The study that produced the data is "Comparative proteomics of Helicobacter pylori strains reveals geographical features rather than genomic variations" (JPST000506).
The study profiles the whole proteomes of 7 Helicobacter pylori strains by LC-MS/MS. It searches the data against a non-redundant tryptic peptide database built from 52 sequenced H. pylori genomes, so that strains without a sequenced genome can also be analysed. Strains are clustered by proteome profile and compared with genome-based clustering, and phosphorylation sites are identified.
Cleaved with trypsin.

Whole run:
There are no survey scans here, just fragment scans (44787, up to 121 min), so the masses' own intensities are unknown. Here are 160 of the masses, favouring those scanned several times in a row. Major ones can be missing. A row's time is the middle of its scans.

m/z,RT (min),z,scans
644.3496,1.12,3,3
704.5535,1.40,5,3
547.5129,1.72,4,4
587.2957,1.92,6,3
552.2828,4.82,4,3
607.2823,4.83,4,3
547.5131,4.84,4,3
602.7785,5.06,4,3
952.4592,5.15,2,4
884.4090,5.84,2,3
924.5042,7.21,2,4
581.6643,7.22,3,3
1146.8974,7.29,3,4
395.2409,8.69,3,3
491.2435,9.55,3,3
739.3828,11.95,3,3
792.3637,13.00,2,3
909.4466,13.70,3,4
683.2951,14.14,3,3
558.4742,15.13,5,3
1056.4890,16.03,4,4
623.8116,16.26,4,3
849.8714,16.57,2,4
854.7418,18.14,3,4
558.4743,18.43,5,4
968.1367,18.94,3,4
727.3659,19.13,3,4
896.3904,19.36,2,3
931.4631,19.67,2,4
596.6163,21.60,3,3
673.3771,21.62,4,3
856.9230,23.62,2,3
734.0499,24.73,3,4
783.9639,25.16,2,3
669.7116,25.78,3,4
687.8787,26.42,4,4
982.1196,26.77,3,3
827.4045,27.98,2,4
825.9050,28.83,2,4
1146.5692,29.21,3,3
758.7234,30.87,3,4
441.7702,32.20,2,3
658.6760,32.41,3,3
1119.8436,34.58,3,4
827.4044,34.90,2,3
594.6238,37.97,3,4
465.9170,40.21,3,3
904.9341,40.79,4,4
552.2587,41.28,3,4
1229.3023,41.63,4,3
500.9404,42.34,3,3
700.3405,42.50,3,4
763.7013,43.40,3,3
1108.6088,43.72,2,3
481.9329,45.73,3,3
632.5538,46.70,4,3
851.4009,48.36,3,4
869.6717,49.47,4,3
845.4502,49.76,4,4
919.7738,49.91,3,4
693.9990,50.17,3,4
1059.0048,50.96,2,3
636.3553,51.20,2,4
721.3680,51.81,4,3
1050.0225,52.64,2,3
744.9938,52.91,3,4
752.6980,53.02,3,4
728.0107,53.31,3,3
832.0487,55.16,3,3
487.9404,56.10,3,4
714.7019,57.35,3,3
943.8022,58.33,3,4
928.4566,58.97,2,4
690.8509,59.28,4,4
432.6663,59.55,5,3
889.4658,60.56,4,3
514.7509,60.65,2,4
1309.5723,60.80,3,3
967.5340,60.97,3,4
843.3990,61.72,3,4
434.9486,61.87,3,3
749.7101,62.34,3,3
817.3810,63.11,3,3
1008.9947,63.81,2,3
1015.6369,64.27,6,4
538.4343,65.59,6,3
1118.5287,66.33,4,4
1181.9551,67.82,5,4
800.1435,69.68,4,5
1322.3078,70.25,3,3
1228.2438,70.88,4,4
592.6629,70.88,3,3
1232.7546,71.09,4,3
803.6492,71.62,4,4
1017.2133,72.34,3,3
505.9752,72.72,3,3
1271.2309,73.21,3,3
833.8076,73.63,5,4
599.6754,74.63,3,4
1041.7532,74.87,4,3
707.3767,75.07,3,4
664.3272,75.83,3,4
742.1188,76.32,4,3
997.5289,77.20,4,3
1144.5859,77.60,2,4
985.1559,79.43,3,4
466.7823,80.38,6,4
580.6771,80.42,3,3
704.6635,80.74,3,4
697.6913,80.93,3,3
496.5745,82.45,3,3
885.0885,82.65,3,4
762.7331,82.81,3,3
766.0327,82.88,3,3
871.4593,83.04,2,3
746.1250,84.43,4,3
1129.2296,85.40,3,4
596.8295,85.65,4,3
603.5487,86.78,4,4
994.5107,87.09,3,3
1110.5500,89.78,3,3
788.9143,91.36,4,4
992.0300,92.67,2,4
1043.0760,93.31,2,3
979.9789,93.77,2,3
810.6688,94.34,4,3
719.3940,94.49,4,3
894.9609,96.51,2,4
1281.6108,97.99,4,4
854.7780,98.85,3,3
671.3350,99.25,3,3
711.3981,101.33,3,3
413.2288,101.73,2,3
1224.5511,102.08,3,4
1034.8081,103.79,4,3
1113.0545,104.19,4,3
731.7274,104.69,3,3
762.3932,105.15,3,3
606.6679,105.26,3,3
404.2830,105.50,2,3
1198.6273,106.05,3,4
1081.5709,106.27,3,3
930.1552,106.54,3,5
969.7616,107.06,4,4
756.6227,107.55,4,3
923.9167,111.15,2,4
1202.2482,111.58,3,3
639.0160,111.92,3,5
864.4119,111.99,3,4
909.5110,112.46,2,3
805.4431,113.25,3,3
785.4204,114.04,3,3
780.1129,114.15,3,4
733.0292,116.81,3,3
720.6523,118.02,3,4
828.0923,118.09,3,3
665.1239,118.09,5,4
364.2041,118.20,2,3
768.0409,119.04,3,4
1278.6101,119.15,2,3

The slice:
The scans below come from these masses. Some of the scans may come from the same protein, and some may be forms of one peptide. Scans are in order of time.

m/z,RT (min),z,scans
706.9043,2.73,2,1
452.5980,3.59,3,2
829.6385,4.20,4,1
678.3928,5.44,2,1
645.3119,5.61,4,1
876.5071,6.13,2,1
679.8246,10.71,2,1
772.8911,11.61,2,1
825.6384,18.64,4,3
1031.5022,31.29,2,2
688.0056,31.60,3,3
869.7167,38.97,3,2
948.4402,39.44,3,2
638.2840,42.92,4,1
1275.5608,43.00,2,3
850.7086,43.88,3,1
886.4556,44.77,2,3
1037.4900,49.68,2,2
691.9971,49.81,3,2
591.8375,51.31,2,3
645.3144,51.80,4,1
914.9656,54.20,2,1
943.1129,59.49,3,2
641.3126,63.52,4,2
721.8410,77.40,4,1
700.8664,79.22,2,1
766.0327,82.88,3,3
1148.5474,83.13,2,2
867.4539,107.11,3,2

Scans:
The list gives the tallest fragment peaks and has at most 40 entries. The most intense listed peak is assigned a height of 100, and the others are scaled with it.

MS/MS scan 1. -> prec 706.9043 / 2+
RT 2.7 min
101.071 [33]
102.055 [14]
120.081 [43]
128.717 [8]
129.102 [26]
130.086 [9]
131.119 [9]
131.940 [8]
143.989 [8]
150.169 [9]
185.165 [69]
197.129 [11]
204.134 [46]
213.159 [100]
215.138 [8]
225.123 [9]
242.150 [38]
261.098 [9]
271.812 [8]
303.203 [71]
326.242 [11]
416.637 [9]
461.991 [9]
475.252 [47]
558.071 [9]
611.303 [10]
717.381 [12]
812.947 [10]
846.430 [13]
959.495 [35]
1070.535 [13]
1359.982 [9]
Explained peaks: none made
Suggested sequence: unidentified

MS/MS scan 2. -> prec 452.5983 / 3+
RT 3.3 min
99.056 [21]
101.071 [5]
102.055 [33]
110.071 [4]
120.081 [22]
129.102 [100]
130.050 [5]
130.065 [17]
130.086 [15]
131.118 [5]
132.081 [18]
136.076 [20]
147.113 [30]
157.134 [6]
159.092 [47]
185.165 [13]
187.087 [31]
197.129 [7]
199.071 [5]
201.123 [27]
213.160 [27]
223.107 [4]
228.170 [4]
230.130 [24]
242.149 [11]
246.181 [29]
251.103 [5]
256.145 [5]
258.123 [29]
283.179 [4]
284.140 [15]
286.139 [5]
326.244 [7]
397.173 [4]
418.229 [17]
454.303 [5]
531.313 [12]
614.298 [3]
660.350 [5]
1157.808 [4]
Explained peaks: 147.113 is y(1) +K, 246.181 is y(2) +V, 418.229 is y(4) +GD, 531.313 is y(5) +I, 660.350 is y(6) +E, 213.160 is b(2) +VL, 326.244 is b(3) +L, 454.303 is b(4) +Q, 129.102 is y(1)-H2O, 130.086 is y(1)-NH3, 228.170 is y(2)-H2O, 185.165 is a(2), 286.139 is internal IGD, 101.071 is immonium Q, 102.055 is immonium E
Suggested sequence: VLLQLEEIGDVK
Chance of being right: 50%
Not ruled out: VLIQLEEIGDVK, 50%

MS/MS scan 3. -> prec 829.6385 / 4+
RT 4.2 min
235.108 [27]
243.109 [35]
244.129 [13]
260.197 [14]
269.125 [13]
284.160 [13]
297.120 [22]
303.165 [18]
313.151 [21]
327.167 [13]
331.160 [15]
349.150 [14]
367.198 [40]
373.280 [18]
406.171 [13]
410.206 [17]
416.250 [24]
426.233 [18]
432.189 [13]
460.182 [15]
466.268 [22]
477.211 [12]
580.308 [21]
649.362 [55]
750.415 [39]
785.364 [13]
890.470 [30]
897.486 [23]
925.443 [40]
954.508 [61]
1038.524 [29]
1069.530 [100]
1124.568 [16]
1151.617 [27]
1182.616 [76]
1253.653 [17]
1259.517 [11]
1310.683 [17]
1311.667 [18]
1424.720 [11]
Explained peaks: 785.364 is y(6), 1259.517 is y(10), 477.211 is y(4)-NH3, 327.167 is b(4)-H2O, 426.233 is b(5)-H2O
Suggested sequence: LSSGVSILSTLYSTHQNMHTEEDYQTM[+15.9949]AR
Chance of being right: 60%
Not ruled out: nothing close

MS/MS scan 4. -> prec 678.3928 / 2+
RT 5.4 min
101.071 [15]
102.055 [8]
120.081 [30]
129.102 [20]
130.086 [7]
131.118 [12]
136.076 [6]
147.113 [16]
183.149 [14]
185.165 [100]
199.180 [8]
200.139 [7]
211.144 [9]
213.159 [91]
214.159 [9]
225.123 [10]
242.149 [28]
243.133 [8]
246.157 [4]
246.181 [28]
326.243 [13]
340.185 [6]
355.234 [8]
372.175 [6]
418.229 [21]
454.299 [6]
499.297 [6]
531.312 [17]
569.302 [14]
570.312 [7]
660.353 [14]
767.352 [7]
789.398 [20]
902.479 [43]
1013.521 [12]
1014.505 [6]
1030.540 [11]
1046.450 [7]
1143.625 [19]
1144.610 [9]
Explained peaks: 147.113 is y(1) +K, 246.181 is y(2) +V, 418.229 is y(4) +GD, 531.312 is y(5) +I, 660.353 is y(6) +E, 789.398 is y(7) +E, 902.479 is y(8) +L, 1030.540 is y(9) +Q, 1143.625 is y(10) +L, 213.159 is b(2) +VL, 326.243 is b(3) +L, 454.299 is b(4) +Q, 129.102 is y(1)-H2O, 130.086 is y(1)-NH3, 1013.521 is y(9)-NH3, 185.165 is a(2), 225.123 is internal LE-H2O, 242.149 is internal LQ, 243.133 is internal LE, 355.234 is internal LLQ, 372.175 is internal LEE, 101.071 is immonium Q, 102.055 is immonium E
Suggested sequence: VLLQLEEIGDVK
Chance of being right: 50%
Not ruled out: VLIQLEEIGDVK, 50%

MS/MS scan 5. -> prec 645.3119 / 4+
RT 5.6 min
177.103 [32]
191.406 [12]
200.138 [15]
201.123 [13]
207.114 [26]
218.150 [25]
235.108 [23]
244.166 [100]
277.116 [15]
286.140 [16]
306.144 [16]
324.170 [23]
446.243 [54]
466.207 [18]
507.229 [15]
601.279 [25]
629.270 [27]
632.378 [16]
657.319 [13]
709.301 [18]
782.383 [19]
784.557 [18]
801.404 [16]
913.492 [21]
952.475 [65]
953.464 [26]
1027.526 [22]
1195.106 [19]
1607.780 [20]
Explained peaks: 218.150 is y(2) +AK, 446.243 is y(4) +PM, 952.475 is y(9), 235.108 is b(2) +SF, 913.492 is b(8), 1027.526 is b(9) +N, 201.123 is y(2)-NH3, 782.383 is b(7)-H2O, 207.114 is a(2), 306.144 is internal FSA
Suggested sequence: SFVHESLLNM[+15.9949]FSAFPSNAHPMAK
Chance of being right: 90%
Not ruled out: nothing close

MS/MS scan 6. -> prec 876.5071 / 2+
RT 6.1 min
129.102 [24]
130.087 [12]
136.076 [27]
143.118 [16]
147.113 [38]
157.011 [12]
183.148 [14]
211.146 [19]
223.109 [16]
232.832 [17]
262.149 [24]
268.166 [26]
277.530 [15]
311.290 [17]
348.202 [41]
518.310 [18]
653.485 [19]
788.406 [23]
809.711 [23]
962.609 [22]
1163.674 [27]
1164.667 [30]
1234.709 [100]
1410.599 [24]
Explained peaks: 147.113 is y(1) +K, 1163.674 is y(10), 1234.709 is y(11) +A, 268.166 is b(3) +GLP, 518.310 is b(5) +LH, 129.102 is y(1)-H2O, 130.087 is y(1)-NH3, 143.118 is a(2), 348.202 is internal PLH
Suggested sequence: GLPLHATDIFKGELLK
Chance of being right: 90%
Not ruled out: nothing close

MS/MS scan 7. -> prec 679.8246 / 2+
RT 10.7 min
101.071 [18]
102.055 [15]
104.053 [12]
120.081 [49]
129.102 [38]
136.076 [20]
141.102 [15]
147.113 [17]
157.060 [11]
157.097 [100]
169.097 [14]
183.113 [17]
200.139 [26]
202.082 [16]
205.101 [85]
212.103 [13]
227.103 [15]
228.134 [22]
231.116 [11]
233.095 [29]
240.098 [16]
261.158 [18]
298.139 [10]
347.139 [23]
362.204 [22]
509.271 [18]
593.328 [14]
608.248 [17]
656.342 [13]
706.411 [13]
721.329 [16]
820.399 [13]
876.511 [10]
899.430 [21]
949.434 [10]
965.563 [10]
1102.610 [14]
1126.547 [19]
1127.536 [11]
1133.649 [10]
Explained peaks: 147.113 is y(1) +K, 261.158 is y(2) +N, 362.204 is y(3) +T, 509.271 is y(4) +F, 656.342 is y(5) +F, 899.430 is y(7) +NE, 1126.547 is y(9) +NL, 233.095 is b(2) +TM, 347.139 is b(3) +N, 129.102 is y(1)-H2O, 205.101 is a(2), 102.055 is immonium E, 104.053 is immonium M, 120.081 is immonium F
Suggested sequence: TMNLNEFFTNK
Chance of being right: 99%
Not ruled out: nothing close

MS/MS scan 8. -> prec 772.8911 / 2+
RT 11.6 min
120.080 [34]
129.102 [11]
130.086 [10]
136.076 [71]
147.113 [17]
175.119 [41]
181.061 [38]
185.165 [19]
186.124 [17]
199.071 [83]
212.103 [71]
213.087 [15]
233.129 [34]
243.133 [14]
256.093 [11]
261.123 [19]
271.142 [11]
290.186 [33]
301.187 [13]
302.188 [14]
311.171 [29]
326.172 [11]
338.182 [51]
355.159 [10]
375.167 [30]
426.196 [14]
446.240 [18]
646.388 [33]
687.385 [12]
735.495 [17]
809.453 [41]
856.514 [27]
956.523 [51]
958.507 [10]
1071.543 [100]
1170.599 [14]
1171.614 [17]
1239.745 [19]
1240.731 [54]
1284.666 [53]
Explained peaks: 175.119 is y(1) +R, 646.388 is y(6), 809.453 is y(7) +Y, 956.523 is y(8) +F, 1071.543 is y(9) +D, 1284.666 is y(11) +NV, 261.123 is b(2) +YP, 375.167 is b(3) +N, 233.129 is a(2), 212.103 is internal PN, 311.171 is internal PNV, 426.196 is internal PNVD, 120.080 is immonium F, 136.076 is immonium Y
Suggested sequence: YPNVDFYSGTILR
Chance of being right: 99%
Not ruled out: nothing close

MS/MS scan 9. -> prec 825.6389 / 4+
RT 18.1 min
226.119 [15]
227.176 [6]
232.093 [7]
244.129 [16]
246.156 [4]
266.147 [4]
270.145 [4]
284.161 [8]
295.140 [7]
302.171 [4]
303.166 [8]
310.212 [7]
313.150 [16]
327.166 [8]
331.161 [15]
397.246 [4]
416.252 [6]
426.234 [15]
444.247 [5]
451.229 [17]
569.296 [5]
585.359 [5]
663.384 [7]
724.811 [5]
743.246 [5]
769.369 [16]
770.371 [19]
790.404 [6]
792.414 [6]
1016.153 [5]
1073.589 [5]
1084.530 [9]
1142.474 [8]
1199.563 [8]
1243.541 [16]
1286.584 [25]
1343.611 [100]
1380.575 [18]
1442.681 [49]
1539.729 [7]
Explained peaks: 246.156 is y(2) +AR, 769.369 is y(6), 1142.474 is y(9) +EED, 1243.541 is y(10) +T, 1380.575 is y(11) +H, 444.247 is b(5), 295.140 is y(5)-NH3²⁺, 270.145 is b(3)-H2O, 327.166 is b(4)-H2O, 426.234 is b(5)-H2O, 1199.563 is b(22)-H2O²⁺, 416.252 is a(5), 226.119 is internal SGV-H2O, 232.093 is internal SSG, 244.129 is internal SGV, 284.161 is internal LST-H2O, 302.171 is internal LST, 331.161 is internal SSGV
Suggested sequence: LSSGVSILSTLYSTHQNMHTEEDYQTMAR
Chance of being right: 60%
Not ruled out: nothing close

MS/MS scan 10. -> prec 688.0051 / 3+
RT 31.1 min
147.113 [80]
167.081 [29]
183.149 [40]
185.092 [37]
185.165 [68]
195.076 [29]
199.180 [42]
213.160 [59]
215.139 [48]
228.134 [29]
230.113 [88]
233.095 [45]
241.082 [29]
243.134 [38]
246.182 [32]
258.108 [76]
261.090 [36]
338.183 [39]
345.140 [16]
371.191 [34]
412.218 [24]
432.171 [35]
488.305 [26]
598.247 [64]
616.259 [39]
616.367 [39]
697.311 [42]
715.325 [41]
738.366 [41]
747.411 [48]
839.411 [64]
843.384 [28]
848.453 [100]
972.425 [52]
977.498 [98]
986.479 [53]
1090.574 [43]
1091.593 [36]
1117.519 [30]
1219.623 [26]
Explained peaks: 147.113 is y(1) +K, 246.182 is y(2) +V, 488.305 is y(4) +EL, 616.367 is y(5) +Q, 747.411 is y(6) +M, 848.453 is y(7) +T, 977.498 is y(8) +E, 1090.574 is y(9) +L, 1219.623 is y(10) +E, 230.113 is b(2) +TQ, 345.140 is b(3) +D, 432.171 is b(4) +S, 616.259 is b(6) +PS, 715.325 is b(7) +V, 843.384 is b(8) +Q, 972.425 is b(9) +E, 598.247 is b(6)-H2O, 697.311 is b(7)-H2O, 167.081 is internal SP-H2O, 185.092 is internal SP, 185.165 is internal LV-CO, 213.160 is internal LV, 215.139 is internal EL-CO, 228.134 is internal VQ, 233.095 is internal TM, 243.134 is internal EL, 258.108 is internal QE, 371.191 is internal QEL, 412.218 is internal PSVQ
Suggested sequence: TQDSPSVQELETMQELVK
Chance of being right: 75%
Not ruled out: nothing close

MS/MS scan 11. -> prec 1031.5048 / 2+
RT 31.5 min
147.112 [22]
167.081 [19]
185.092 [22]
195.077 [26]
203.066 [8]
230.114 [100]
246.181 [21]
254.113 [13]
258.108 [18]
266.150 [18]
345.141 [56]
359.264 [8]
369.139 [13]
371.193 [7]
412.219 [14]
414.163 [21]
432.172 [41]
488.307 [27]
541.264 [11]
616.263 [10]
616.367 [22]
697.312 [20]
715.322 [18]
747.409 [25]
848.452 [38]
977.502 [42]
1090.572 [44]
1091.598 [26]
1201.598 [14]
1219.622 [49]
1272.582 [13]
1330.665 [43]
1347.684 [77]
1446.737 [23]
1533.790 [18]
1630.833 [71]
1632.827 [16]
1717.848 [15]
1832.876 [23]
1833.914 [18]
Explained peaks: 147.112 is y(1) +K, 246.181 is y(2) +V, 359.264 is y(3) +L, 488.307 is y(4) +E, 616.367 is y(5) +Q, 747.409 is y(6) +M, 848.452 is y(7) +T, 977.502 is y(8) +E, 1090.572 is y(9) +L, 1219.622 is y(10) +E, 1347.684 is y(11) +Q, 1446.737 is y(12) +V, 1533.790 is y(13) +S, 1630.833 is y(14) +P, 1717.848 is y(15) +S, 1832.876 is y(16) +D, 230.114 is b(2) +TQ, 345.141 is b(3) +D, 432.172 is b(4) +S, 616.263 is b(6) +PS, 715.322 is b(7) +V, 1201.598 is y(10)-H2O, 1330.665 is y(11)-NH3, 414.163 is b(4)-H2O, 697.312 is b(7)-H2O, 167.081 is internal SP-H2O, 185.092 is internal SP, 203.066 is internal DS, 258.108 is internal QE, 371.193 is internal QEL, 412.219 is internal PSVQ, 541.264 is internal PSVQE
Suggested sequence: TQDSPSVQELETMQELVK
Chance of being right: 75%
Not ruled out: nothing close

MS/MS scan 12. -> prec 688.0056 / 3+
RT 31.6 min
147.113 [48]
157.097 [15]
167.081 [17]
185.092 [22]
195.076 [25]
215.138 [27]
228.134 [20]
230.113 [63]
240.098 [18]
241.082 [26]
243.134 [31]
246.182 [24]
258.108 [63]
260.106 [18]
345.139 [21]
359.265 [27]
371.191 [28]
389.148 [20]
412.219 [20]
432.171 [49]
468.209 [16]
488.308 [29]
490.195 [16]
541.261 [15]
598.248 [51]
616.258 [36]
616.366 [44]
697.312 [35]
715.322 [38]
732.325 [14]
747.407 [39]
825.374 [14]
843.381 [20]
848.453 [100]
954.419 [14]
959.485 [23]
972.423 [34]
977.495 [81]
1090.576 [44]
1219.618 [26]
Explained peaks: 147.113 is y(1) +K, 246.182 is y(2) +V, 359.265 is y(3) +L, 488.308 is y(4) +E, 616.366 is y(5) +Q, 747.407 is y(6) +M, 848.453 is y(7) +T, 977.495 is y(8) +E, 1090.576 is y(9) +L, 1219.618 is y(10) +E, 230.113 is b(2) +TQ, 345.139 is b(3) +D, 432.171 is b(4) +S, 616.258 is b(6) +PS, 715.322 is b(7) +V, 843.381 is b(8) +Q, 972.423 is b(9) +E, 959.485 is y(8)-H2O, 598.248 is b(6)-H2O, 697.312 is b(7)-H2O, 825.374 is b(8)-H2O, 954.419 is b(9)-H2O, 157.097 is internal SP-CO, 167.081 is internal SP-H2O, 185.092 is internal SP, 215.138 is internal EL-CO, 228.134 is internal VQ, 240.098 is internal QE-H2O, 243.134 is internal EL, 258.108 is internal QE, 260.106 is internal MQ, 371.191 is internal QEL, 389.148 is internal MQE, 412.219 is internal PSVQ, 490.195 is internal ETMQ, 541.261 is internal PSVQE
Suggested sequence: TQDSPSVQELETMQELVK
Chance of being right: 75%
Not ruled out: nothing close

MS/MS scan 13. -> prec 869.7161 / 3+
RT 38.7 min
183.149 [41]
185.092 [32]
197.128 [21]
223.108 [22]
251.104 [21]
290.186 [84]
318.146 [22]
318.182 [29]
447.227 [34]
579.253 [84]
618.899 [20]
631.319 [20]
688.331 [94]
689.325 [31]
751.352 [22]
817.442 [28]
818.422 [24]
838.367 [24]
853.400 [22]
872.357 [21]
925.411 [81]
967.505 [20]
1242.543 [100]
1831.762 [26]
Explained peaks: 579.253 is y(5), 751.352 is y(7) +TA, 838.367 is y(8) +S, 925.411 is y(9) +S, 1242.543 is y(12) +PGY, 318.182 is b(2) +[+57.0215]-LF, 447.227 is b(3) +E, 853.400 is b(7), 631.319 is b(5)-H2O, 688.331 is b(6)-H2O, 290.186 is a(2), 223.108 is internal SY-CO, 251.104 is internal SY, 318.146 is internal PGY
Suggested sequence: [+57.0215]-LFETTGFFSYDPGYSSTAGC[+57.0215]QSK
Chance of being right: 40%
Not ruled out: nothing close

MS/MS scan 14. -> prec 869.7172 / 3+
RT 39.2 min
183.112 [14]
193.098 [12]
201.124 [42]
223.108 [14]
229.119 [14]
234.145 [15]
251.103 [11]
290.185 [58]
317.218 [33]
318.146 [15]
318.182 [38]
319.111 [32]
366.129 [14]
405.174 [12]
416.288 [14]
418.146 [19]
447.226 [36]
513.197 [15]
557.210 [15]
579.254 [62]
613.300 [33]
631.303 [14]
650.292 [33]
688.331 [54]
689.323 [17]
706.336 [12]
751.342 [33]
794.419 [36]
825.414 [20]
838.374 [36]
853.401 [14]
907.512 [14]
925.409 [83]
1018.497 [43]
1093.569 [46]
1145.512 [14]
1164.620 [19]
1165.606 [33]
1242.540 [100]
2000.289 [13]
Explained peaks: 234.145 is y(2) +SK, 579.254 is y(5) +GC[+57.0215]Q, 650.292 is y(6) +A, 751.342 is y(7) +T, 838.374 is y(8) +S, 925.409 is y(9) +S, 1242.540 is y(12) +PGY, 318.182 is b(2) +[+57.0215]-LF, 447.226 is b(3) +E, 706.336 is b(6) +TTG, 853.401 is b(7) +F, 631.303 is b(5)-H2O, 688.331 is b(6)-H2O, 290.185 is a(2), 825.414 is a(7), 223.108 is internal SY-CO, 251.103 is internal SY, 318.146 is internal PGY, 366.129 is internal SYD, 405.174 is internal PGYS, 513.197 is internal FSYD
Suggested sequence: [+57.0215]-LFETTGFFSYDPGYSSTAGC[+57.0215]QSK
Chance of being right: 75%
Not ruled out: nothing close

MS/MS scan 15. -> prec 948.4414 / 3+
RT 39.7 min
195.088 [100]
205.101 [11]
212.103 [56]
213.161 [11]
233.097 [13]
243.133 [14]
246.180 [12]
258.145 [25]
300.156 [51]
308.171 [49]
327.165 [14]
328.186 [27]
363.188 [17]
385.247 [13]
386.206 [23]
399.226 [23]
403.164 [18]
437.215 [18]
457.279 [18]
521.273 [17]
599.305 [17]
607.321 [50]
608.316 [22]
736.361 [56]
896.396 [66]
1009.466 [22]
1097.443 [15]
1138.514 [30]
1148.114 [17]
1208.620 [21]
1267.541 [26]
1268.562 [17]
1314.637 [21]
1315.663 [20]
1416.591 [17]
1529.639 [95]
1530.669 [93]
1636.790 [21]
Explained peaks: 246.180 is y(2) +VK, 521.273 is y(4) +M[+15.9949]Q, 1314.637 is y(11), 1268.562 is y(21)²⁺, 195.088 is b(2) +HG, 308.171 is b(3) +I, 437.215 is b(4) +E, 607.321 is b(6) +GI, 736.361 is b(7) +E, 896.396 is b(8) +C[+57.0215], 1009.466 is b(9) +L, 1138.514 is b(10) +E, 1267.541 is b(11) +E, 1529.639 is b(13) +FD, 457.279 is y(4)-CH4SO, 212.103 is internal PN, 243.133 is internal IE, 300.156 is internal GIE, 403.164 is internal IEC[+57.0215]
Suggested sequence: HGIEGIEC[+57.0215]LEEFDPNFHNAIM[+15.9949]QVK
Chance of being right: 99%
Not ruled out: nothing close

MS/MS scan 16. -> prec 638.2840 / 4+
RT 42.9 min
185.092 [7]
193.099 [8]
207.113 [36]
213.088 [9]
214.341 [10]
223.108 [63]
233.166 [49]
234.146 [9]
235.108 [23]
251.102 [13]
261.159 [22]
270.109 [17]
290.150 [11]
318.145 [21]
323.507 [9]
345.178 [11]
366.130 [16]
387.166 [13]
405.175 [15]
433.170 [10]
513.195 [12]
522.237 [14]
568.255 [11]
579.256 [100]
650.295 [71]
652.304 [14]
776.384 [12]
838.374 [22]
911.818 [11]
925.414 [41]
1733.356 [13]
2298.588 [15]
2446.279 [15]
Explained peaks: 234.146 is y(2) +SK, 522.237 is y(4) +C[+57.0215]Q, 579.256 is y(5) +G, 650.295 is y(6) +A, 838.374 is y(8) +ST, 925.414 is y(9) +S, 261.159 is b(2) +LF, 345.178 is y(3)-NH3, 233.166 is a(2), 185.092 is internal DP-CO, 207.113 is internal FS-CO, 213.088 is internal DP, 223.108 is internal SY-CO, 235.108 is internal FS, 251.102 is internal SY, 270.109 is internal DPG, 318.145 is internal PGY, 366.130 is internal SYD, 433.170 is internal YDPG
Suggested sequence: LFETTGFFSYDPGYSSTAGC[+57.0215]QSK
Chance of being right: 90%
Not ruled out: nothing close

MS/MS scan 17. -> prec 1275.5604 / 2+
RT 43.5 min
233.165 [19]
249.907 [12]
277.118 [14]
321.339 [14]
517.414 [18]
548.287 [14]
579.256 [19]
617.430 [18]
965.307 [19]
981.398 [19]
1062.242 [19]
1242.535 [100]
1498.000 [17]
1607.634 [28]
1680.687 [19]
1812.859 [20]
Explained peaks: 579.256 is y(5), 1242.535 is y(12), 1607.634 is y(15) +SYD, 233.165 is a(2), 277.118 is internal FE
Suggested sequence: LFETTGFFSYDPGYSSTAGC[+57.0215]QSK
Chance of being right: 60%
Not ruled out: nothing close

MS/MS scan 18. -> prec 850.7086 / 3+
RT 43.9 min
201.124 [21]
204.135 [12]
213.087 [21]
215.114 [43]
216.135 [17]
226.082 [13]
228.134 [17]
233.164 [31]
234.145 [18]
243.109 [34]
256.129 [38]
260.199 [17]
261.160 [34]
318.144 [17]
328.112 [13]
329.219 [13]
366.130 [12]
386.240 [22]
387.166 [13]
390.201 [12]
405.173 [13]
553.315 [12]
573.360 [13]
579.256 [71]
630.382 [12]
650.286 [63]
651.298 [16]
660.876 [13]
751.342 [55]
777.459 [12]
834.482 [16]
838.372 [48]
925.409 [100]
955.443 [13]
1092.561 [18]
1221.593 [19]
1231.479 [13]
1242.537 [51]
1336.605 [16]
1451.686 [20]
Same neutral mass as scan 16, at another charge. Recurring here: scan 16's b(2), y(2), y(5), y(6), y(8) and y(9).
Explained peaks: 234.145 is y(2) +SK, 579.256 is y(5) +GC[+57.0215]Q, 650.286 is y(6) +A, 751.342 is y(7) +T, 838.372 is y(8) +S, 925.409 is y(9) +S, 1242.537 is y(12) +PGY, 261.160 is b(2) +LF, 390.201 is b(3) +E, 216.135 is y(2)-H2O, 233.164 is a(2), 213.087 is internal DP, 318.144 is internal PGY, 366.130 is internal SYD
Suggested sequence: LFETTGFFSYDPGYSSTAGC[+57.0215]QSK
Chance of being right: 90%
Not ruled out: nothing close

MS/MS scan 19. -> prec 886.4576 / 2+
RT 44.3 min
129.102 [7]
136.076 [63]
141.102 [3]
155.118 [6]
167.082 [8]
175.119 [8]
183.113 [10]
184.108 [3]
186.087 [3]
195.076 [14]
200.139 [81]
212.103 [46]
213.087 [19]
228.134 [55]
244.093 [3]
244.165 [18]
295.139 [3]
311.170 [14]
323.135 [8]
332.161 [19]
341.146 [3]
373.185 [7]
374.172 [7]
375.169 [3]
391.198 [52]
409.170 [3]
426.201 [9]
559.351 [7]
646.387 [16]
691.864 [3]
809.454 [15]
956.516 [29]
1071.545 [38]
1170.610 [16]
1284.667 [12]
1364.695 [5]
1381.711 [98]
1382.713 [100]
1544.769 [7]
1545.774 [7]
Compared with scan 8, this peptide measures about 227.13 Da heavier. Shared peaks include scan 8's y(1), y(6), y(7), y(8), y(9) and y(11).
Explained peaks: 175.119 is y(1) +R, 559.351 is y(5), 646.387 is y(6) +S, 809.454 is y(7) +Y, 956.516 is y(8) +F, 1071.545 is y(9) +D, 1170.610 is y(10) +V, 1284.667 is y(11) +N, 1381.711 is y(12) +P, 1544.769 is y(13) +Y, 228.134 is b(2) +NL, 391.198 is b(3) +Y, 1364.695 is y(12)-NH3, 373.185 is b(3)-H2O, 374.172 is b(3)-NH3, 200.139 is a(2), 184.108 is internal PN-CO, 212.103 is internal PN, 311.170 is internal PNV, 409.170 is internal YSGT, 426.201 is internal PNVD, 136.076 is immonium Y, 1382.713 is y(12)+i, 1545.774 is y(13)+i
Suggested sequence: NLYPNVDFYSGTILR
Chance of being right: 99%
Not ruled out: nothing close

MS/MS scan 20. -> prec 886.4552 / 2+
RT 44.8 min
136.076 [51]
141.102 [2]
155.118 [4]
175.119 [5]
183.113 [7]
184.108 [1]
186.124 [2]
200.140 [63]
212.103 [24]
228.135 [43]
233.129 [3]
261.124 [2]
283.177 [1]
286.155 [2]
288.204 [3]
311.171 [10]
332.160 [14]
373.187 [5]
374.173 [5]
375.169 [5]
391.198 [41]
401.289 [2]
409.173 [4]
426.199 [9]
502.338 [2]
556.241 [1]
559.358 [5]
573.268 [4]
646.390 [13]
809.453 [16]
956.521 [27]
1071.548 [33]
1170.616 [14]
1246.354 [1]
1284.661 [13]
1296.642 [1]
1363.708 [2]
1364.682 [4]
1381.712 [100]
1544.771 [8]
Same precursor as scan 19. Shared peaks include that scan's y(6), y(7), y(8), y(9), y(10), y(11), y(12) and y(13).
Explained peaks: 175.119 is y(1) +R, 288.204 is y(2) +L, 401.289 is y(3) +I, 502.338 is y(4) +T, 559.358 is y(5) +G, 646.390 is y(6) +S, 809.453 is y(7) +Y, 956.521 is y(8) +F, 1071.548 is y(9) +D, 1170.616 is y(10) +V, 1284.661 is y(11) +N, 1381.712 is y(12) +P, 1544.771 is y(13) +Y, 228.135 is b(2) +NL, 391.198 is b(3) +Y, 1363.708 is y(12)-H2O, 1364.682 is y(12)-NH3, 373.187 is b(3)-H2O, 374.173 is b(3)-NH3, 200.140 is a(2), 184.108 is internal PN-CO, 212.103 is internal PN, 233.129 is internal YP-CO, 261.124 is internal YP, 311.171 is internal PNV, 375.169 is internal YPN, 409.173 is internal YSGT, 426.199 is internal PNVD, 573.268 is internal PNVDF, 136.076 is immonium Y
Suggested sequence: NLYPNVDFYSGTILR
Chance of being right: 99%
Not ruled out: nothing close

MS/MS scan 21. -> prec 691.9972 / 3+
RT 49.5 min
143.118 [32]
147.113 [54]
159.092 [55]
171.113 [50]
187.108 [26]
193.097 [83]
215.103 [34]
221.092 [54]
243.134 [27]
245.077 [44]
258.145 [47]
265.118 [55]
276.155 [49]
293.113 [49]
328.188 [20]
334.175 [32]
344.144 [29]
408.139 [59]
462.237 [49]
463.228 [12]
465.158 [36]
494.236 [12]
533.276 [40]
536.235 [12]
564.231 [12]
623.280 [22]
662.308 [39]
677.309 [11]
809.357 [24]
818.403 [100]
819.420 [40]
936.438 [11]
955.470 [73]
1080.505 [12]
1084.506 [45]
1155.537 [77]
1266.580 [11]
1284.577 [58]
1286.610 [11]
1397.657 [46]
Explained peaks: 147.113 is y(1) +K, 276.155 is y(2) +E, 462.237 is y(3) +W, 533.276 is y(4) +A, 662.308 is y(5) +E, 818.403 is y(7) +GV, 955.470 is y(8) +H, 1084.506 is y(9) +E, 1155.537 is y(10) +A, 1284.577 is y(11) +E, 1397.657 is y(12) +L, 171.113 is b(2) +LG, 334.175 is b(3) +Y, 463.228 is b(4) +E, 677.309 is b(6) +DV, 258.145 is y(2)-H2O, 1266.580 is y(11)-H2O, 143.118 is a(2), 187.108 is internal DV-CO, 193.097 is internal GY-CO, 215.103 is internal DV, 221.092 is internal GY, 243.134 is internal LE, 245.077 is internal ED, 265.118 is internal YE-CO, 293.113 is internal YE, 328.188 is internal DVL, 344.144 is internal EDV, 408.139 is internal YED, 465.158 is internal GYED, 159.092 is immonium W
Suggested sequence: LGYEDVLEAEHGVEAWEK
Chance of being right: 99%
Not ruled out: nothing close

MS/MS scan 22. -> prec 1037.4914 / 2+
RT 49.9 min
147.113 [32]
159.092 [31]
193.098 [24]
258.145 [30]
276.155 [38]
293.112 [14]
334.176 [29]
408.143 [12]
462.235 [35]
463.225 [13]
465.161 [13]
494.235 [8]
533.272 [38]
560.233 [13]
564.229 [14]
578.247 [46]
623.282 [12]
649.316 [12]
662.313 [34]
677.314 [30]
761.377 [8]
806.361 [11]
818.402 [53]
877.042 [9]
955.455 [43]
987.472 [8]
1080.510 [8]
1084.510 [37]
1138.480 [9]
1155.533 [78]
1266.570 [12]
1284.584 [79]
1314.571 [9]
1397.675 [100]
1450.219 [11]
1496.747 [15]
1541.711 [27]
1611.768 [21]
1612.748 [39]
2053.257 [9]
The same neutral mass as scan 21, in a different charge state and at about the same time. Recurring here: scan 21's y(4), y(5), y(7), y(8), y(9), y(10), y(11) and y(12).
Explained peaks: 147.113 is y(1) +K, 276.155 is y(2) +E, 462.235 is y(3) +W, 533.272 is y(4) +A, 662.313 is y(5) +E, 761.377 is y(6) +V, 818.402 is y(7) +G, 955.455 is y(8) +H, 1084.510 is y(9) +E, 1155.533 is y(10) +A, 1284.584 is y(11) +E, 1397.675 is y(12) +L, 1496.747 is y(13) +V, 1611.768 is y(14) +D, 334.176 is b(3) +LGY, 463.225 is b(4) +E, 578.247 is b(5) +D, 677.314 is b(6) +V, 1541.711 is b(14), 1612.748 is b(15) +A, 258.145 is y(2)-H2O, 1266.570 is y(11)-H2O, 560.233 is b(5)-H2O, 649.316 is a(6), 293.112 is internal YE, 408.143 is internal YED, 465.161 is internal GYED, 159.092 is immonium W
Suggested sequence: LGYEDVLEAEHGVEAWEK
Chance of being right: 99%
Not ruled out: nothing close

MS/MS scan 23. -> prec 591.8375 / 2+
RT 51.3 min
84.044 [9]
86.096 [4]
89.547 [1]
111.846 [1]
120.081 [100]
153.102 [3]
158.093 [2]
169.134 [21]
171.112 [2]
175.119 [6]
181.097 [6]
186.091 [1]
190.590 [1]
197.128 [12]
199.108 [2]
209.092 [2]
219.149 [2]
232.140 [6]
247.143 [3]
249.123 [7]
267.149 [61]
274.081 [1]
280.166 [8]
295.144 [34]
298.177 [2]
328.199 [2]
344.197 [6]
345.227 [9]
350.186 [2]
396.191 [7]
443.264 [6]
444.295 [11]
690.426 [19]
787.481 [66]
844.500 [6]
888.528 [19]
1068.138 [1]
Explained peaks: 175.119 is y(1) +R, 232.140 is y(2) +G, 345.227 is y(3) +I, 444.295 is y(4) +V, 690.426 is y(6) +VF, 787.481 is y(7) +P, 888.528 is y(8) +T, 295.144 is b(2) +FF, 396.191 is b(3) +T, 158.093 is y(1)-NH3, 328.199 is y(3)-NH3, 267.149 is a(2), 169.134 is internal PV-CO, 171.112 is internal IG, 181.097 is internal TP-H2O, 197.128 is internal PV, 199.108 is internal TP, 219.149 is internal VF-CO, 247.143 is internal VF, 249.123 is internal FT, 280.166 is internal TPV-H2O, 298.177 is internal TPV, 344.197 is internal PVF, 443.264 is internal PVFV, 86.096 is immonium L/I, 120.081 is immonium F
Suggested sequence: FFTPVFVIGR
Chance of being right: 99%
Not ruled out: nothing close

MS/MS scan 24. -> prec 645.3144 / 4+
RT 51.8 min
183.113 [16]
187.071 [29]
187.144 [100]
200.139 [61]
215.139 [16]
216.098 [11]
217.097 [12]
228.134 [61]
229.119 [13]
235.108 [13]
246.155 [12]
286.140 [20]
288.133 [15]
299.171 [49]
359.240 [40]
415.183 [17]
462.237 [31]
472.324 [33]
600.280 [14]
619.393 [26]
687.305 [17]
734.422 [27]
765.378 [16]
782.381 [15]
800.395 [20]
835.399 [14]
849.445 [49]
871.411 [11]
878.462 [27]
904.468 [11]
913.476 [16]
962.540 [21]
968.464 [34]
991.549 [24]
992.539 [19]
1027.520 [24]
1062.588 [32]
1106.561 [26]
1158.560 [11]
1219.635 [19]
The same precursor as scan 5, but 46 min later. A modification may sit on another residue here, which would move the fragments between the two sites. Shared peaks include that scan's b(2), b(8) and b(9).
Explained peaks: 462.237 is y(4), 871.411 is y(8), 968.464 is y(9) +P, 235.108 is b(2) +SF, 600.280 is b(5) +VHE, 687.305 is b(6) +S, 800.395 is b(7) +L, 913.476 is b(8) +L, 1027.520 is b(9) +N, 1158.560 is b(10) +M, 200.139 is y(2)-H2O, 904.468 is y(9)-CH4SO, 217.097 is b(2)-H2O, 782.381 is b(7)-H2O
Suggested sequence: SFVHESLLNMFSAFPSNAHPM[+15.9949]AK
Chance of being right: 90%
Not ruled out: nothing close

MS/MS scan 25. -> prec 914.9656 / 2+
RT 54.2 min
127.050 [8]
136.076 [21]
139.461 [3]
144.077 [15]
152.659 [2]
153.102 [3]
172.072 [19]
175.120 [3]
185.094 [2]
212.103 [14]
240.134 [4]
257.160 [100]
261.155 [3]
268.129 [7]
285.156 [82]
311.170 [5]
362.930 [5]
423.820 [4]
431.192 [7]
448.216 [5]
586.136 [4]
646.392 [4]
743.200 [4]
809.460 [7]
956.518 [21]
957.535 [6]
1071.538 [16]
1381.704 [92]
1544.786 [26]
Against scan 19, the neutral mass is about 57.02 Da heavier. Recurring here: scan 19's y(1), y(6), y(7), y(8), y(9), y(12) and y(13). Shifted by that mass: that scan's b(2) to 285.156, b(3) to 448.216.
Explained peaks: 175.120 is y(1) +R, 646.392 is y(6), 809.460 is y(7) +Y, 956.518 is y(8) +F, 1071.538 is y(9) +D, 1381.704 is y(12) +PNV, 1544.786 is y(13) +Y, 172.072 is b(1) +[+57.0215]-N, 285.156 is b(2) +L, 448.216 is b(3) +Y, 268.129 is b(2)-NH3, 431.192 is b(3)-NH3, 144.077 is a(1), 257.160 is a(2), 212.103 is internal PN, 311.170 is internal PNV, 136.076 is immonium Y
Suggested sequence: [+57.0215]-NLYPNVDFYSGTILR
Chance of being right: 85%
Not ruled out: nothing close

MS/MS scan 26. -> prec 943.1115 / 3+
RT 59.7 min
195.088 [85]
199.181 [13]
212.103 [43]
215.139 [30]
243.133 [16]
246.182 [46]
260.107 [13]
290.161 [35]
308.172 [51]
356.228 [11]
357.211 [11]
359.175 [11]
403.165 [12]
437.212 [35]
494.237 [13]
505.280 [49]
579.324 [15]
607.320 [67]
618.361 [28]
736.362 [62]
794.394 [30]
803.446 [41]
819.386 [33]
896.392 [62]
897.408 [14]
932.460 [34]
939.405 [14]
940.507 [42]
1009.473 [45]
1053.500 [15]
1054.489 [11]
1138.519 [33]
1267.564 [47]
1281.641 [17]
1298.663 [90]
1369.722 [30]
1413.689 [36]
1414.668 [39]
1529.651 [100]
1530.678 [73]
Compared with scan 15, this peptide measures about 15.99 Da lighter. The peaks in common include that scan's b(6), b(7), b(8), b(9), b(10), b(11), b(13) and y(2). Moved by the same mass: that scan's y(4) to 505.280, y(11) to 1298.663.
Explained peaks: 246.182 is y(2) +VK, 505.280 is y(4) +MQ, 618.361 is y(5) +I, 803.446 is y(7) +NA, 940.507 is y(8) +H, 1298.663 is y(11) +PNF, 1413.689 is y(12) +D, 195.088 is b(2) +HG, 308.172 is b(3) +I, 437.212 is b(4) +E, 494.237 is b(5) +G, 607.320 is b(6) +I, 736.362 is b(7) +E, 896.392 is b(8) +C[+57.0215], 1009.473 is b(9) +L, 1138.519 is b(10) +E, 1267.564 is b(11) +E, 1529.651 is b(13) +FD, 356.228 is y(3)-H2O, 357.211 is y(3)-NH3, 1281.641 is y(11)-NH3, 290.161 is b(3)-H2O, 579.324 is a(6), 212.103 is internal PN, 215.139 is internal IE-CO, 243.133 is internal IE, 260.107 is internal MQ, 359.175 is internal MQV, 403.165 is internal IEC[+57.0215]
Suggested sequence: HGIEGIEC[+57.0215]LEEFDPNFHNAIMQVK
Chance of being right: 99%
Not ruled out: nothing close

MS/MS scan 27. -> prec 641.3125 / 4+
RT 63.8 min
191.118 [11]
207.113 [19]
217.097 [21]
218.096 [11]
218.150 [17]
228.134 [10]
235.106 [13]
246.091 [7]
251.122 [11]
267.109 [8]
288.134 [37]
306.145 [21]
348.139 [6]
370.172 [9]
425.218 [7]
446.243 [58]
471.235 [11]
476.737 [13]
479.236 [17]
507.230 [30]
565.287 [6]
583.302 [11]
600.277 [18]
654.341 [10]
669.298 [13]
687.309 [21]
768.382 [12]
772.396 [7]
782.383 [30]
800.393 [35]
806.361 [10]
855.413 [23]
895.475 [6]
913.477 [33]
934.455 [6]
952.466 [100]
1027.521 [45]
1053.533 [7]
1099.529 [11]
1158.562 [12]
Against scan 5, the neutral mass is about 16.00 Da lighter. Shared peaks include that scan's b(2), b(8), b(9), y(2), y(4) and y(9).
Explained peaks: 218.150 is y(2) +AK, 446.243 is y(4) +PM, 583.302 is y(5) +H, 654.341 is y(6) +A, 768.382 is y(7) +N, 855.413 is y(8) +S, 952.466 is y(9) +P, 476.737 is y(9)²⁺, 1099.529 is y(10) +F, 235.106 is b(2) +SF, 471.235 is b(4) +VH, 600.277 is b(5) +E, 687.309 is b(6) +S, 800.393 is b(7) +L, 913.477 is b(8) +L, 1027.521 is b(9) +N, 1158.562 is b(10) +M, 934.455 is y(9)-H2O, 217.097 is b(2)-H2O, 669.298 is b(6)-H2O, 782.383 is b(7)-H2O, 895.475 is b(8)-H2O, 207.113 is a(2), 772.396 is a(7), 218.096 is internal NM-CO, 228.134 is internal LN, 246.091 is internal NM, 267.109 is internal HE, 288.134 is internal FSA-H2O, 306.145 is internal FSA, 370.172 is internal PSNA, 507.230 is internal PSNAH
Suggested sequence: SFVHESLLNMFSAFPSNAHPMAK
Chance of being right: 99%
Not ruled out: nothing close

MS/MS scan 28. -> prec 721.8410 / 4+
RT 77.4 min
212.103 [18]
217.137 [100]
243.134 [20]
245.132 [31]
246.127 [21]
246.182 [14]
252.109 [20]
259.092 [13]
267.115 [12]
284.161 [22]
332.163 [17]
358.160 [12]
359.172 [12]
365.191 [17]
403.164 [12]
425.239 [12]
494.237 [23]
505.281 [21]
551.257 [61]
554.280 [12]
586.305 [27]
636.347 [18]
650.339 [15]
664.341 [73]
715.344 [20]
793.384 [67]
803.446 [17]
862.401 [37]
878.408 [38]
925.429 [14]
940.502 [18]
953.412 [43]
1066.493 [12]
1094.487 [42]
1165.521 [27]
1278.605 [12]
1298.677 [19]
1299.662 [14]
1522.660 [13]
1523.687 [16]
Relative to scan 26, this peptide measures about 57.02 Da heavier. Recurring here: scan 26's y(2), y(4), y(7), y(8) and y(11). Shifted by that mass: scan 26's b(2) to 252.109, b(3) to 365.191, b(4) to 494.237, b(5) to 551.257, b(6) to 664.341.
Explained peaks: 246.182 is y(2) +VK, 505.281 is y(4) +MQ, 803.446 is y(7) +NAI, 940.502 is y(8) +H, 1298.677 is y(11) +PNF, 878.408 is y(22)³⁺, 252.109 is b(2) +[+57.0215]-HG, 365.191 is b(3) +I, 494.237 is b(4) +E, 551.257 is b(5) +G, 664.341 is b(6) +I, 793.384 is b(7) +E, 953.412 is b(8) +C[+57.0215], 1066.493 is b(9) +L, 636.347 is a(6), 212.103 is internal PN, 217.137 is internal IM-CO, 243.134 is internal IE, 245.132 is internal IM, 259.092 is internal EE, 359.172 is internal PNF, 403.164 is internal IEC[+57.0215]
Suggested sequence: [+57.0215]-HGIEGIEC[+57.0215]LEEFDPNFHNAIMQVK
Chance of being right: 60%
Not ruled out: H[+57.0215]GIEGIEC[+57.0215]LEEFDPNFHNAIMQVK, 15%

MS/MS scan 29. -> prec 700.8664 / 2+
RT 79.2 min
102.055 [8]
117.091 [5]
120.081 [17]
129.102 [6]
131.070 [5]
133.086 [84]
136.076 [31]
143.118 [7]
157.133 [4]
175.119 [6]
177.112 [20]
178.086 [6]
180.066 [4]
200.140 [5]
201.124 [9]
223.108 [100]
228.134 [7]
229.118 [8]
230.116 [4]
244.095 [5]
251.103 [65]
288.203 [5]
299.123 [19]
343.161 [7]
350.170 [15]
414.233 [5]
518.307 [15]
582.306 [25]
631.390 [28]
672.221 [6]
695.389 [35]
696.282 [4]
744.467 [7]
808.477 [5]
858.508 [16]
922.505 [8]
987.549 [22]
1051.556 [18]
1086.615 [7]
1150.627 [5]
Explained peaks: 175.119 is y(1) +R, 288.203 is y(2) +L, 582.306 is y(4) +FM[+15.9949], 695.389 is y(5) +L, 808.477 is y(6) +I, 1051.556 is y(8) +EN, 1150.627 is y(9) +V, 251.103 is b(2) +SY, 350.170 is b(3) +V, 518.307 is y(4)-CH4SO, 631.390 is y(5)-CH4SO, 223.108 is a(2), 200.140 is internal NI-CO, 201.124 is internal VE-CO, 228.134 is internal NI, 229.118 is internal VE, 244.095 is internal EN, 343.161 is internal VEN, 102.055 is immonium E, 120.081 is immonium F, 136.076 is immonium Y
Suggested sequence: SYVENILFM[+15.9949]LR
Chance of being right: 99%
Not ruled out: nothing close

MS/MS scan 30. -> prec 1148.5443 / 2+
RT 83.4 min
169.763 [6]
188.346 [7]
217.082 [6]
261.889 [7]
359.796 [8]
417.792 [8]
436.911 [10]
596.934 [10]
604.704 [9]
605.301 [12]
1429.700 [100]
Explained peaks: 605.301 is y(5), 1429.700 is y(12), 217.082 is internal SE
Suggested sequence: TSEC[+57.0215]YIIPIEDIQEWGNTK
Chance of being right: 60%
Not ruled out: nothing close

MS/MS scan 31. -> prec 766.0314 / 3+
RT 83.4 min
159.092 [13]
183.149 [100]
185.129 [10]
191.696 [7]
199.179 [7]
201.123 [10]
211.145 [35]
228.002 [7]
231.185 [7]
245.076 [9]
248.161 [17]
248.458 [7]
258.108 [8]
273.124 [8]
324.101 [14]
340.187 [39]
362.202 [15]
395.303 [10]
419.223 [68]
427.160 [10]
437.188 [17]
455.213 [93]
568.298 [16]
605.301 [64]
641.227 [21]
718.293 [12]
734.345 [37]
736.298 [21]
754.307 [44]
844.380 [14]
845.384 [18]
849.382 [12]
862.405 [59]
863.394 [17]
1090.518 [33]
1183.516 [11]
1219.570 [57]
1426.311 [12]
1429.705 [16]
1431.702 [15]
Explained peaks: 248.161 is y(2) +TK, 362.202 is y(3) +N, 419.223 is y(4) +G, 605.301 is y(5) +W, 734.345 is y(6) +E, 862.405 is y(7) +Q, 1090.518 is y(9) +DI, 1219.570 is y(10) +E, 1429.705 is y(12) +PI, 641.227 is b(5), 754.307 is b(6) +I, 844.380 is y(7)-H2O, 845.384 is y(7)-NH3, 736.298 is b(6)-H2O, 849.382 is b(7)-H2O, 183.149 is internal IP-CO, 211.145 is internal IP, 245.076 is internal ED, 258.108 is internal QE, 324.101 is internal C[+57.0215]Y, 340.187 is internal PIE, 437.188 is internal C[+57.0215]YI, 455.213 is internal PIED, 568.298 is internal PIEDI, 159.092 is immonium W
Suggested sequence: TSEC[+57.0215]YIIPIEDIQEWGNTK
Chance of being right: 99%
Not ruled out: nothing close

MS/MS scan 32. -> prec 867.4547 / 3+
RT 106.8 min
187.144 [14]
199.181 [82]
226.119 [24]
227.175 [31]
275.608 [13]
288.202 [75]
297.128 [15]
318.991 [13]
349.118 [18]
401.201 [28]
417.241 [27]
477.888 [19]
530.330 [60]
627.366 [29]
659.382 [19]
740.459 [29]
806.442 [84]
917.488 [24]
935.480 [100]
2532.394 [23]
Explained peaks: 288.202 is y(2) +LR, 417.241 is y(3) +E, 530.330 is y(4) +L, 659.382 is y(5) +E, 806.442 is y(6) +F, 935.480 is y(7) +E, 227.175 is b(2) +LL, 627.366 is b(6), 740.459 is b(7) +L, 917.488 is y(7)-H2O, 199.181 is a(2), 226.119 is internal PQ, 401.201 is internal LTGE
Suggested sequence: LLLTGELPQNQEESLEFELELR
Chance of being right: 90%
Not ruled out: nothing close

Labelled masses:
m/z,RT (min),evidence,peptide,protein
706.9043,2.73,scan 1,not assigned,-
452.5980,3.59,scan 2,VLLQLEEIGDVK (I or L uncertain),gltA
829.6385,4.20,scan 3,LSSGVSILSTLYSTHQNMHTEEDYQTM[+15.9949]AR (uncertain),"gltA, if the peptide is right"
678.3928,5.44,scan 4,VLLQLEEIGDVK (I or L uncertain),gltA
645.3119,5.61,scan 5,SFVHESLLNM[+15.9949]FSAFPSNAHPMAK,gltA
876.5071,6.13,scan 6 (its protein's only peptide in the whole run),GLPLHATDIFKGELLK,DUF262 domain-containing protein (A0ABD7CDZ7) (rests on one peptide)
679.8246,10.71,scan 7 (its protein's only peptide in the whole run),TMNLNEFFTNK,Uncharacterized protein (A0ABD4B8Y1) (rests on one peptide)
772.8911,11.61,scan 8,YPNVDFYSGTILR,gltA
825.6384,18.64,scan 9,LSSGVSILSTLYSTHQNMHTEEDYQTMAR (uncertain),"gltA, if the peptide is right"
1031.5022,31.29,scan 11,TQDSPSVQELETMQELVK (uncertain),-
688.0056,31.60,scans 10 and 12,TQDSPSVQELETMQELVK (uncertain),-
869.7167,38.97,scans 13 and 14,[+57.0215]-LFETTGFFSYDPGYSSTAGC[+57.0215]QSK (uncertain),"gltA, if the peptide is right"
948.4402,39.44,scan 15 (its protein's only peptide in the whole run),HGIEGIEC[+57.0215]LEEFDPNFHNAIM[+15.9949]QVK,grpE (rests on one peptide)
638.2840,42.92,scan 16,LFETTGFFSYDPGYSSTAGC[+57.0215]QSK,gltA
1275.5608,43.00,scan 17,LFETTGFFSYDPGYSSTAGC[+57.0215]QSK (uncertain),"gltA, if the peptide is right"
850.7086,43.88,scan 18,LFETTGFFSYDPGYSSTAGC[+57.0215]QSK,gltA
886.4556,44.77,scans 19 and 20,NLYPNVDFYSGTILR,gltA
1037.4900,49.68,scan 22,LGYEDVLEAEHGVEAWEK,Response regulator (A0A0J8HCK5)
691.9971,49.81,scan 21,LGYEDVLEAEHGVEAWEK,Response regulator (A0A0J8HCK5)
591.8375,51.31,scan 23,FFTPVFVIGR,gltA
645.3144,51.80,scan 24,SFVHESLLNMFSAFPSNAHPM[+15.9949]AK,gltA
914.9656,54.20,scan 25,[+57.0215]-NLYPNVDFYSGTILR,gltA
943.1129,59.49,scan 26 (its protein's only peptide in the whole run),HGIEGIEC[+57.0215]LEEFDPNFHNAIMQVK,grpE (rests on one peptide)
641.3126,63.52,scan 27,SFVHESLLNMFSAFPSNAHPMAK,gltA
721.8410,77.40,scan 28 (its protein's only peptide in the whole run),[+57.0215]-HGIEGIEC[+57.0215]LEEFDPNFHNAIMQVK (uncertain),"grpE, if the peptide is right (rests on one peptide)"
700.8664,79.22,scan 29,SYVENILFM[+15.9949]LR,gltA
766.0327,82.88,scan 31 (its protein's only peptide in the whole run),TSEC[+57.0215]YIIPIEDIQEWGNTK,PD(D/E)XK endonuclease domain-containing protein (A0AAE7TSN1) (rests on one peptide)
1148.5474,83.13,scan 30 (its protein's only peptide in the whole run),TSEC[+57.0215]YIIPIEDIQEWGNTK (uncertain),"PD(D/E)XK endonuclease domain-containing protein (A0AAE7TSN1), if the peptide is right (rests on one peptide)"
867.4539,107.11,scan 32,LLLTGELPQNQEESLEFELELR,a variant or close relative of gltA

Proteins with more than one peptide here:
- Scans 2, 4, 5, 8, 16, 18, 19, 20, 23, 24, 25, 27, 29 and 32: 8 peptides of Citrate synthase (gltA, P56062) or of its close relatives. Scans 3, 9, 13, 14 and 17 may belong here too.